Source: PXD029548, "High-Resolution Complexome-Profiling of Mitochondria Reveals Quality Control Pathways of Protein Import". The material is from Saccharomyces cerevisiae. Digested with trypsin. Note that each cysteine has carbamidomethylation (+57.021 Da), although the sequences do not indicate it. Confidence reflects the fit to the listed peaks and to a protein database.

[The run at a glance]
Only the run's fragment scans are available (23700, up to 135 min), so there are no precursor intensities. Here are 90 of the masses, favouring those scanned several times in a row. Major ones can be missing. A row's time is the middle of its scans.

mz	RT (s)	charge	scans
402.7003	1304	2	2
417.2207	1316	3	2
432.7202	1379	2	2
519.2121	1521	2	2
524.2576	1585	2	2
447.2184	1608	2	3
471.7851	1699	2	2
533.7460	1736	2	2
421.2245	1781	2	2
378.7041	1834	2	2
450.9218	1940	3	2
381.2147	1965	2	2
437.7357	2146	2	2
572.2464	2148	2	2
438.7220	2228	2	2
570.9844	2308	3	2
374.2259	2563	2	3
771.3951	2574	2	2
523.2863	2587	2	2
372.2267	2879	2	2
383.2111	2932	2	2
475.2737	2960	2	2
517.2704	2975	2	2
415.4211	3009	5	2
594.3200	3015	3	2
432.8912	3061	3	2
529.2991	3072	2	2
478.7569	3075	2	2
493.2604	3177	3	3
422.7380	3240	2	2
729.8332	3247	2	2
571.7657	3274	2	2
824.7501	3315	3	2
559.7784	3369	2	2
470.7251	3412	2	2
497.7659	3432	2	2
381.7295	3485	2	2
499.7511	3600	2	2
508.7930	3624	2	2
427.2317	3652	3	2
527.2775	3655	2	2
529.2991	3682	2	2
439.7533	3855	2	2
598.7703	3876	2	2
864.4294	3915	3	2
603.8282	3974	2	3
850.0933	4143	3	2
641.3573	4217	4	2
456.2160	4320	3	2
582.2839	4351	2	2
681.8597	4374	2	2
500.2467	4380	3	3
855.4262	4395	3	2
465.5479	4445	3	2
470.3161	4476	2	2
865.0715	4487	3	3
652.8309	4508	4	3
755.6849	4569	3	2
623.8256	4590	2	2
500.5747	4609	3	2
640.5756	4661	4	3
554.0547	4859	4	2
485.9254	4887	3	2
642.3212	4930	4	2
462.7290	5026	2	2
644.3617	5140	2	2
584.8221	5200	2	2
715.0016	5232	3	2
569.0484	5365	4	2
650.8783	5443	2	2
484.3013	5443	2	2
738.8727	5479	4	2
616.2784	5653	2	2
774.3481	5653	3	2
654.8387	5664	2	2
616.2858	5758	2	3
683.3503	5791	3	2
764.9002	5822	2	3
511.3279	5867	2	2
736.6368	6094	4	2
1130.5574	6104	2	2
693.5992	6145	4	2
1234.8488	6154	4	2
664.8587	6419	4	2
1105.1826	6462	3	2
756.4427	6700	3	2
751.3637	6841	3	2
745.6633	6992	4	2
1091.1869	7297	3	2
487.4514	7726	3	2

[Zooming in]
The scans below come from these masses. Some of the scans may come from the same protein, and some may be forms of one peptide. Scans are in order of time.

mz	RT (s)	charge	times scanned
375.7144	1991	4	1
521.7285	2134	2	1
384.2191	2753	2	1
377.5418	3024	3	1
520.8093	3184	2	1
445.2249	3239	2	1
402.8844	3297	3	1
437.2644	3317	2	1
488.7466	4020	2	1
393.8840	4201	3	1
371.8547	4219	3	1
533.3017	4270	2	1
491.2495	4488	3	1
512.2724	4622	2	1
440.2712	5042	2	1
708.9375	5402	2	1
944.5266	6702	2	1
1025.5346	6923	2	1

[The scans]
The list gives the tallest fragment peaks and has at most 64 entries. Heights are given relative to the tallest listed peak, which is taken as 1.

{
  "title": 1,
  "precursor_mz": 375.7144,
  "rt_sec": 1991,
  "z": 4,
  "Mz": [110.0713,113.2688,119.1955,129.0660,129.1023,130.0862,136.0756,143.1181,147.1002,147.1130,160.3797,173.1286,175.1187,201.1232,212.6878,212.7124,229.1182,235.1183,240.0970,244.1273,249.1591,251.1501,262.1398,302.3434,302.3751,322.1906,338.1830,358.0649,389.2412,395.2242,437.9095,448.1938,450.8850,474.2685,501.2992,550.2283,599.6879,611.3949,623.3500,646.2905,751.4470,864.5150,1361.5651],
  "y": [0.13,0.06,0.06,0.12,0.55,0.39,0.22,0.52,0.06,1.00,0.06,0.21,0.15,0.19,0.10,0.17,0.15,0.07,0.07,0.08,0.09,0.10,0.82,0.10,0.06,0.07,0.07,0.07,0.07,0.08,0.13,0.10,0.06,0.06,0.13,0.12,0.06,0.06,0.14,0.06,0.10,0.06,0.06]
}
Peak labels: y(1) (147.1130); y(3) (389.2412); y(5) (623.3500); y(6) (751.4470); y(6)^3+ (251.1501); y(7) (864.5150); y(8)^2+ (501.2992); y(1)-H2O (129.1023); y(1)-NH3 (130.0862); a(2) (143.1181); int AHL (322.1906); H immonium (110.0713)
Shortlist:
1. AVEQAHLKPHLEK | 0.99
Source protein: Bile pigment transporter 1 (BPT1, P14772)

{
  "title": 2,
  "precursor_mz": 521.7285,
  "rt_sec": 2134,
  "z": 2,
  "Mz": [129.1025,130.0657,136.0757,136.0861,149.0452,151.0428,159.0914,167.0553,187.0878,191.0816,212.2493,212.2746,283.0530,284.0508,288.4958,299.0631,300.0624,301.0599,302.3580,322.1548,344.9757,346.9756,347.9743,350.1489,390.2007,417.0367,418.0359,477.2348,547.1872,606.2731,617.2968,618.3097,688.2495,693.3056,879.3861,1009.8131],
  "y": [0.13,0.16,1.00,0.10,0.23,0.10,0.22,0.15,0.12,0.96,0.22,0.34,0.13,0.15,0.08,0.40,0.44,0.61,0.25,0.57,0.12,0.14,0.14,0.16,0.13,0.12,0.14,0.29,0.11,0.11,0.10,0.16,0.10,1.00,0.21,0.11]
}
Peak labels: y(3) (390.2007); y(4) (477.2348); y(5) (606.2731); y(6) (693.3056); y(7) (879.3861); b(2) (350.1489); y(1)-H2O (129.1025); a(2) (322.1548); Y immonium (136.0757); W immonium (159.0914)
Shortlist:
1. YWSESNEK | 0.99
Source protein: Bile pigment transporter 1 (BPT1, P14772)

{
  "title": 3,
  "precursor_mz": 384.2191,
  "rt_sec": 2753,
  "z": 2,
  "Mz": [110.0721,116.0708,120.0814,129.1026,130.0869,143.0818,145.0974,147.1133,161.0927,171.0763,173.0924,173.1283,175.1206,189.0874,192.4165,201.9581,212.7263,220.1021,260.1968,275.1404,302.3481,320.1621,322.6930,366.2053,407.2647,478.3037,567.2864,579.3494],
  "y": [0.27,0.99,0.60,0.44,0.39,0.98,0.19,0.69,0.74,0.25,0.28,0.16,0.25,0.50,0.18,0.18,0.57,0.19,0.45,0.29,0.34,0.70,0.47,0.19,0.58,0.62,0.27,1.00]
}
Peak labels: y(1) (147.1133); y(2) (260.1968); y(3) (407.2647); y(4) (478.3037); y(5) (579.3494); b(2) (189.0874); y(1)-H2O (129.1026); y(1)-NH3 (130.0869); b(2)-H2O (171.0763); a(2) (161.0927); int TA-CO (145.0974); int TA (173.0924); int TAF (320.1621); F immonium (120.0814)
Shortlist:
1. STTAFLK | 0.99
Source protein: Mitochondrial import inner membrane translocase subunit TIM14 (PAM18, Q07914)

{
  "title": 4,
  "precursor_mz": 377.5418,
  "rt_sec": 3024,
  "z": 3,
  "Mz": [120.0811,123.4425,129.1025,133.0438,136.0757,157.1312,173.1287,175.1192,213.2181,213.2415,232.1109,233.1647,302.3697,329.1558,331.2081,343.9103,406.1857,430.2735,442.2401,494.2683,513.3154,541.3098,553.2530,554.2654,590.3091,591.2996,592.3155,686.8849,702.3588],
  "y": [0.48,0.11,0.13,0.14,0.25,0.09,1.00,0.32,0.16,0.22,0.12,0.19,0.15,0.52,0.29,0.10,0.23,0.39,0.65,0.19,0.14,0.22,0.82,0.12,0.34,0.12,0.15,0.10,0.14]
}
Peak labels: y(1) (175.1192); y(3) (331.2081); y(4) (430.2735); y(5) (590.3091); b(3) (329.1558); b(4) (442.2401); b(5) (541.3098); a(5) (513.3154); C(cam) immonium (133.0438)
Shortlist:
1. RGDLVCVVGR | 0.99
Source protein: Bile pigment transporter 1 (BPT1, P14772)

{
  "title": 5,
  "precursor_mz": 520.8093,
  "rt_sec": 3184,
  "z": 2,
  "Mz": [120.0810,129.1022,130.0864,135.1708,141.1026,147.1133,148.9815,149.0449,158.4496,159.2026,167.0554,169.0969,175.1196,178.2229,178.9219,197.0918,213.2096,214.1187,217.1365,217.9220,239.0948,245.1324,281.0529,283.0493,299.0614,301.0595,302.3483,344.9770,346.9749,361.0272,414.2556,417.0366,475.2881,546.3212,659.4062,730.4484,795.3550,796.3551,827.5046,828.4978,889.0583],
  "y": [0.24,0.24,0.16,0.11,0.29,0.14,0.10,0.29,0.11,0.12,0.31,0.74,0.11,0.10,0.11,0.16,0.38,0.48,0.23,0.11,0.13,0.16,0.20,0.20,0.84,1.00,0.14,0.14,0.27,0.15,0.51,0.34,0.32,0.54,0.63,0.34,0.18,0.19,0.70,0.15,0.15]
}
Peak labels: y(1) (147.1133); y(5) (475.2881); y(6) (546.3212); y(7) (659.4062); y(8) (730.4484); y(9) (827.5046); y(9)^2+ (414.2556); b(2) (214.1187); y(1)-H2O (129.1022); y(1)-NH3 (130.0864); b(2)-NH3 (197.0918)
Shortlist:
1. VNPAIAGSLAK | 0.99
Source protein: Large ribosomal subunit protein uL30m (MRPL33, P20084)

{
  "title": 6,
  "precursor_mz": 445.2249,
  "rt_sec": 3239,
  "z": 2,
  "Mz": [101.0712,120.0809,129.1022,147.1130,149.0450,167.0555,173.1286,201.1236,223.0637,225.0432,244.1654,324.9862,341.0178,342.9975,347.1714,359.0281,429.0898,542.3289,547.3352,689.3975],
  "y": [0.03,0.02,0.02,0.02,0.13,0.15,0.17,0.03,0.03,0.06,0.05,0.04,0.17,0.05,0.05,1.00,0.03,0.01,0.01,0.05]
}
Peak labels: y(1) (147.1130); y(1)-H2O (129.1022)
Shortlist:
1. ANWELEK | 0.25
2. something unlisted | 0.75
Source protein: Bile pigment transporter 1 (BPT1, P14772), if the peptide is right

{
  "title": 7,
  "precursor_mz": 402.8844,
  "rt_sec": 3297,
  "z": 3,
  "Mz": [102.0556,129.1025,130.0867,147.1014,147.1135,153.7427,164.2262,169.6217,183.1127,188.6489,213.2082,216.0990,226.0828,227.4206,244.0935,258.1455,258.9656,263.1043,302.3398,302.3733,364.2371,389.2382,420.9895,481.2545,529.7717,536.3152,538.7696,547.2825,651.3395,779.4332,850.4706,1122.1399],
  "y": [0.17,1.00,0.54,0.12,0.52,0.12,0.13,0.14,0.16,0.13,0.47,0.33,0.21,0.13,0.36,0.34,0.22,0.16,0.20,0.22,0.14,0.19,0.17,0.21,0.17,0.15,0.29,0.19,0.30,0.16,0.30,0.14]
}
Peak labels: y(1) (147.1135); y(3) (389.2382); y(4) (536.3152); y(5) (651.3395); y(6) (779.4332); y(7) (850.4706); y(9)^2+ (547.2825); y(1)-H2O (129.1025); y(1)-NH3 (130.0867); y(2)-H2O (258.1455); y(8)-H2O^2+ (481.2545); y(9)-NH3^2+ (538.7696); E immonium (102.0556)
Shortlist:
1. INEAKDFLEK | 0.99
Source protein: Mitochondrial import inner membrane translocase subunit TIM14 (PAM18, Q07914)

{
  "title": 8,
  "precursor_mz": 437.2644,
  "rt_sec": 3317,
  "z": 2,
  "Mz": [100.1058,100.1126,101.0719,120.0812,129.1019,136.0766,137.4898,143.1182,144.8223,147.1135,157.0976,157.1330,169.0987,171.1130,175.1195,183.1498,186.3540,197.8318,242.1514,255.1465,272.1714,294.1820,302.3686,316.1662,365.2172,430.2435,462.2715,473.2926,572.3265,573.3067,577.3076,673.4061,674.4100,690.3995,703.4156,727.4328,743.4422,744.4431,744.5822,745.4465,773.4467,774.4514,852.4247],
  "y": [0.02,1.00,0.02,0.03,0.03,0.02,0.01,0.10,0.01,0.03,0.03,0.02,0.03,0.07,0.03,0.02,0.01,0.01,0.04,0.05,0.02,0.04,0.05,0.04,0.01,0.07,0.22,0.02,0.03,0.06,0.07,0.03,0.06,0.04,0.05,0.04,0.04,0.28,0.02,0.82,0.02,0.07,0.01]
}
Peak labels: y(1) (147.1135); y(2) (294.1820); y(3) (365.2172); y(4) (462.2715); y(6) (703.4156); y(7) (774.4514); b(2) (171.1130); y(1)-H2O (129.1019); y(5)-NH3 (573.3067); a(2) (143.1182); Q immonium (101.0719); F immonium (120.0812)
Shortlist:
1. VAIQPAFK | 0.99
Source protein: Outer spore wall assembly protein SHE10 (SHE10, P53075)

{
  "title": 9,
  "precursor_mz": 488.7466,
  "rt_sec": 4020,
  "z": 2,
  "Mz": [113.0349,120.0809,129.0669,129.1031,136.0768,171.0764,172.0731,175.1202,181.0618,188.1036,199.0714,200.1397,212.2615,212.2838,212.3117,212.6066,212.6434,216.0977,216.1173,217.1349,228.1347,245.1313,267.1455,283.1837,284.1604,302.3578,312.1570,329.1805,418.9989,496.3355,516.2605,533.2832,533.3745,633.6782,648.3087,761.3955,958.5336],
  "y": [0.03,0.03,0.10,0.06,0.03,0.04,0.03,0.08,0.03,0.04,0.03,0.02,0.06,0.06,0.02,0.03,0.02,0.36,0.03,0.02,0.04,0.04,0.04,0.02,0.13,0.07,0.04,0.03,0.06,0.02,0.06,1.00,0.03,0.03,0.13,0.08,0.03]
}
Peak labels: y(1) (175.1202); y(4) (533.2832); y(4)^2+ (267.1455); y(5) (648.3087); y(6) (761.3955); b(2) (216.0977); b(3) (329.1805); y(4)-NH3 (516.2605); b(2)-NH3 (199.0714); b(3)-NH3 (312.1570); a(2) (188.1036); int NL-CO (200.1397); int NL (228.1347); F immonium (120.0809)
Shortlist:
1. TNLDPFNR | 0.99
Source protein: Bile pigment transporter 1 (BPT1, P14772)

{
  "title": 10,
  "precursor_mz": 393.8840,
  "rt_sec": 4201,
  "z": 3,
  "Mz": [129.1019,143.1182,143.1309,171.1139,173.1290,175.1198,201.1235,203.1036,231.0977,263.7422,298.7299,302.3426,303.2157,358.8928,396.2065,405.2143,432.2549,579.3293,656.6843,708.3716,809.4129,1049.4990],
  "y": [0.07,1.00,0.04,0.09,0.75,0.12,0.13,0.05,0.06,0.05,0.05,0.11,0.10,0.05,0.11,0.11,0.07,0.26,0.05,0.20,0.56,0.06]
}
Peak labels: y(1) (175.1198); y(2) (303.2157); y(3) (432.2549); y(4) (579.3293); y(5) (708.3716); y(6) (809.4129); y(6)^2+ (405.2143); b(2) (171.1139); y(6)-H2O^2+ (396.2065); a(2) (143.1182); int IS-CO (173.1290); int IS (201.1235); int TE-CO (203.1036); int TE (231.0977)
Shortlist:
1. GISLTEFEKR | 0.99
Source protein: Uncharacterized protein YDL157C, mitochondrial (YDL157C, Q12082)

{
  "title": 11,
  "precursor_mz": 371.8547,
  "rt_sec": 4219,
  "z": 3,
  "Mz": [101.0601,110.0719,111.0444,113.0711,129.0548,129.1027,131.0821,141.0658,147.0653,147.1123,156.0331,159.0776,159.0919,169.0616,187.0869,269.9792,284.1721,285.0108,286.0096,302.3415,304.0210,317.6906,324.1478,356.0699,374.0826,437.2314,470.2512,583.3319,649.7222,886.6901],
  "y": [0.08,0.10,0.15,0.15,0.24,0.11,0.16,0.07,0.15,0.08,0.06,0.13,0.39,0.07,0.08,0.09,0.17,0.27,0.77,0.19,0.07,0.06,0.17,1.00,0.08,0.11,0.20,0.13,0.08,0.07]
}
Peak labels: y(1) (147.1123); y(2) (284.1721); y(3) (470.2512); y(4) (583.3319); b(2) (159.0776); y(1)-H2O (129.1027); b(2)-H2O (141.0658); a(2) (131.0821); int LWH (437.2314); H immonium (110.0719); W immonium (159.0919)
Shortlist:
1. GTEGWLWHK | 0.99
Source protein: Uncharacterized protein YDL157C, mitochondrial (YDL157C, Q12082)

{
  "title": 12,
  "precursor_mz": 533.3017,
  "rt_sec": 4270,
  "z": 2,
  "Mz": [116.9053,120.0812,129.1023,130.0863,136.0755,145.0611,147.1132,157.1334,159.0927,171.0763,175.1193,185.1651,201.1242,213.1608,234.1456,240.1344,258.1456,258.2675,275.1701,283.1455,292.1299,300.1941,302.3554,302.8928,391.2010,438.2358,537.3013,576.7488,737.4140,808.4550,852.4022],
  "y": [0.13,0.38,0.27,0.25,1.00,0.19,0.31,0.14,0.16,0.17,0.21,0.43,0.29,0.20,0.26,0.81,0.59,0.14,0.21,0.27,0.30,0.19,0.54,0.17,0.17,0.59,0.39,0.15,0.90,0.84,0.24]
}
Peak labels: y(1) (147.1132); y(2) (275.1701); y(3) (438.2358); y(4) (537.3013); y(6) (737.4140); y(7) (808.4550); b(2) (145.0611); b(3) (258.1456); y(1)-H2O (129.1023); y(1)-NH3 (130.0863); b(3)-H2O (240.1344); int LV-CO (185.1651); int SL (201.1242); int LV (213.1608); int YQ (292.1299); int SLV (300.1941); Y immonium (136.0755)
Shortlist:
1. GSLASLVYQK | 0.99
Source protein: Bile pigment transporter 1 (BPT1, P14772)

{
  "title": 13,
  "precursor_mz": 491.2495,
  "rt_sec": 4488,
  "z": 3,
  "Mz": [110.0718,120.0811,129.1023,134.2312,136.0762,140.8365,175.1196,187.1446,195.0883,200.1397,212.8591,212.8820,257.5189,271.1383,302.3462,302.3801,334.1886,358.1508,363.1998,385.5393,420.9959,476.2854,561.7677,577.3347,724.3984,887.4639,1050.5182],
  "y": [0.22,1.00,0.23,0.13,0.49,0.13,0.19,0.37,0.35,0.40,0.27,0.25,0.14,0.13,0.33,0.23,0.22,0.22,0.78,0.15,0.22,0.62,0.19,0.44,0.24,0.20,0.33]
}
Peak labels: y(1) (175.1196); y(3) (363.1998); y(4) (476.2854); y(5) (577.3347); y(6) (724.3984); y(7) (887.4639); y(8) (1050.5182); a(2) (200.1397); int GH (195.0883); int GHY (358.1508); H immonium (110.0718); F immonium (120.0811); Y immonium (136.0762)
Shortlist:
1. NIGHYYFTITSR | 0.99
Source protein: Outer spore wall assembly protein SHE10 (SHE10, P53075)

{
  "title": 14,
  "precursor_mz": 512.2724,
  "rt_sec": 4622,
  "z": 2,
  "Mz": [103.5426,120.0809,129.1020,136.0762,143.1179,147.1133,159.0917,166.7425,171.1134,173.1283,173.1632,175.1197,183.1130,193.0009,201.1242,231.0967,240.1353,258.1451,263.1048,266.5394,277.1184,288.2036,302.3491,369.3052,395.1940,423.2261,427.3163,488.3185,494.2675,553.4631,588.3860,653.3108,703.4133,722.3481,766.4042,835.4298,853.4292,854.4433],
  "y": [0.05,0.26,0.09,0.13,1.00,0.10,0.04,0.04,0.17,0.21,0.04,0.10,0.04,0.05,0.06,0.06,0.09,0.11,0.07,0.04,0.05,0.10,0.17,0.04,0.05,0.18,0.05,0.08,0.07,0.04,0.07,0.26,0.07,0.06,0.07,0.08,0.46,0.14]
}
Relative to scan 10, this peptide measures about 156.10 Da lighter. The peaks in common include that scan's b(2). Shifted by that mass: that scan's y(2) to 147.1133 (y(1) here), y(4) to 423.2261 (y(3) here), y(6) to 653.3108 (y(5) here).
Peak labels: y(1) (147.1133); y(3) (423.2261); y(5) (653.3108); y(6) (766.4042); y(7) (853.4292); b(2) (171.1134); b(3) (258.1451); y(1)-H2O (129.1020); y(7)-H2O (835.4298); b(3)-H2O (240.1353); a(2) (143.1179); int IS-CO (173.1283); int IS-H2O (183.1130); int IS (201.1242); int TE (231.0967); int EF (277.1184); F immonium (120.0809)
Shortlist:
1. GISLTEFEK | 0.99
Source protein: Uncharacterized protein YDL157C, mitochondrial (YDL157C, Q12082)

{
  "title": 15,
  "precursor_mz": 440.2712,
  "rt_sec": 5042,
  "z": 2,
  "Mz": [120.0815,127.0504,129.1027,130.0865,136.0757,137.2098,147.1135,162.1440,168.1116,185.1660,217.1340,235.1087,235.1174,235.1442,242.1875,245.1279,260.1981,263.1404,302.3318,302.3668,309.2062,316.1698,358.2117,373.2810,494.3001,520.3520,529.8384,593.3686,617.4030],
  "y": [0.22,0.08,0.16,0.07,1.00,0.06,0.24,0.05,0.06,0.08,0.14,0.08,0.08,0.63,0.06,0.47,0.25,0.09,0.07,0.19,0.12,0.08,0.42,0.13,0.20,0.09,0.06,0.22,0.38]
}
Peak labels: y(1) (147.1135); y(2) (260.1981); y(3) (373.2810); y(4) (520.3520); y(5) (617.4030); y(5)^2+ (309.2062); b(2) (263.1404); y(1)-H2O (129.1027); y(1)-NH3 (130.0865); y(2)-H2O (242.1875); b(2)-H2O (245.1279); a(2) (235.1442); int PFI (358.2117); F immonium (120.0815); Y immonium (136.0757)
Shortlist:
1. VYPFILK | 0.90
Source protein: Bile pigment transporter 1 (BPT1, P14772)

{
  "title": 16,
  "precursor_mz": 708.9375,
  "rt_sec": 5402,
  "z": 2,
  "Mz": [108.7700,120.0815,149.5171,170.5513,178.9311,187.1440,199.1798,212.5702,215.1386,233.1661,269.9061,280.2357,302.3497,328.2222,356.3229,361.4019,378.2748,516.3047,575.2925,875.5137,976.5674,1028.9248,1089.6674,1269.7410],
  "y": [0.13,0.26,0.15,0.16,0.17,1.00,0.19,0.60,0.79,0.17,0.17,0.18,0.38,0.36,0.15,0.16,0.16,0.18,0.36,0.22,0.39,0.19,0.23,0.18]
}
Peak labels: y(8) (875.5137); y(9) (976.5674); b(2) (215.1386); b(3) (328.2222); a(2) (187.1440)
Shortlist:
1. TIILTTNTVSILK | 0.90
Source protein: Bile pigment transporter 1 (BPT1, P14772)

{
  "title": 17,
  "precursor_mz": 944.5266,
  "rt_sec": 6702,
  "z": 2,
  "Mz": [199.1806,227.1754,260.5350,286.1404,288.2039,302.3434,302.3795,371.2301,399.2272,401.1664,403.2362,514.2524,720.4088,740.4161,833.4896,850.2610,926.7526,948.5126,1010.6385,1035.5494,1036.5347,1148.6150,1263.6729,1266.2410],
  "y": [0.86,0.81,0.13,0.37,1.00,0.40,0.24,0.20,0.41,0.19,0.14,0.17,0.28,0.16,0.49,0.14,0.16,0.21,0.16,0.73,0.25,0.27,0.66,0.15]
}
Peak labels: y(2) (288.2039); y(3) (403.2362); y(6) (720.4088); y(7) (833.4896); y(8) (948.5126); y(9) (1035.5494); y(10) (1148.6150); y(11) (1263.6729); b(2) (227.1754); b(7) (740.4161); a(2) (199.1806); int IDG (286.1404); int IIDG (399.2272); int DGID (401.1664)
Shortlist:
1. IIIDGIDISDIGLFDLR | 0.99
Source protein: Bile pigment transporter 1 (BPT1, P14772)

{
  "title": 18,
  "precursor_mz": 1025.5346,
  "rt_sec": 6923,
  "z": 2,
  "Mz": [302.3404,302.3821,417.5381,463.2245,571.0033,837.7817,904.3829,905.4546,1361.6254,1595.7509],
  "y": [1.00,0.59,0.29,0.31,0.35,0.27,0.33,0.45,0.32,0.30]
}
Peak labels: y(9) (905.4546); b(4) (463.2245)
Shortlist:
1. ADIYLLDDILSAVDAEVSK | 0.60
2. something unlisted | 0.40
Source protein: Bile pigment transporter 1 (BPT1, P14772), if the peptide is right

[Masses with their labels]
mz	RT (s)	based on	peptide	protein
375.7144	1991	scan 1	AVEQAHLKPHLEK	BPT1
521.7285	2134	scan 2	YWSESNEK	BPT1
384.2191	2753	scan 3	STTAFLK	PAM18
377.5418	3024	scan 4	RGDLVCVVGR	BPT1
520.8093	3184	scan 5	VNPAIAGSLAK	MRPL33
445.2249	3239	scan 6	ANWELEK (only a guess)	BPT1, if the peptide is right
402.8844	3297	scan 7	INEAKDFLEK	PAM18
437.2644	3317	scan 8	VAIQPAFK	SHE10
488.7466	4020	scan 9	TNLDPFNR	BPT1
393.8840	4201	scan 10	GISLTEFEKR	YDL157C
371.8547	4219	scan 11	GTEGWLWHK	YDL157C
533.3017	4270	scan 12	GSLASLVYQK	BPT1
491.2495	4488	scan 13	NIGHYYFTITSR	SHE10
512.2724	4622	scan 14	GISLTEFEK	YDL157C
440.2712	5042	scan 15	VYPFILK	BPT1
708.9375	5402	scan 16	TIILTTNTVSILK	BPT1
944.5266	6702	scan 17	IIIDGIDISDIGLFDLR	BPT1
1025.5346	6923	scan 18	ADIYLLDDILSAVDAEVSK (uncertain)	BPT1, if the peptide is right

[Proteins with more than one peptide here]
- Scans 1, 2, 4, 9, 12, 15, 16 and 17: 8 peptides of Bile pigment transporter 1 (BPT1, P14772). These scans cover residues 104-110, 367-376, 664-673, 824-836, 1003-1010, 1360-1376, 1395-1402 and 1411-1423 of its 1559 residues. Scans 6 and 18 may belong here too.
- Scans 3 and 7: 2 peptides of Mitochondrial import inner membrane translocase subunit TIM14 (PAM18, Q07914). These scans cover residues 95-101 and 154-163 of its 168 residues.
- Scans 8 and 13: 2 peptides of Outer spore wall assembly protein SHE10 (SHE10, P53075). These scans cover residues 90-97 and 159-170 of its 577 residues.
- Scans 10, 11 and 14: 3 peptides of Uncharacterized protein YDL157C, mitochondrial (YDL157C, Q12082). These scans cover residues 58-67 and 91-99 of its 118 residues.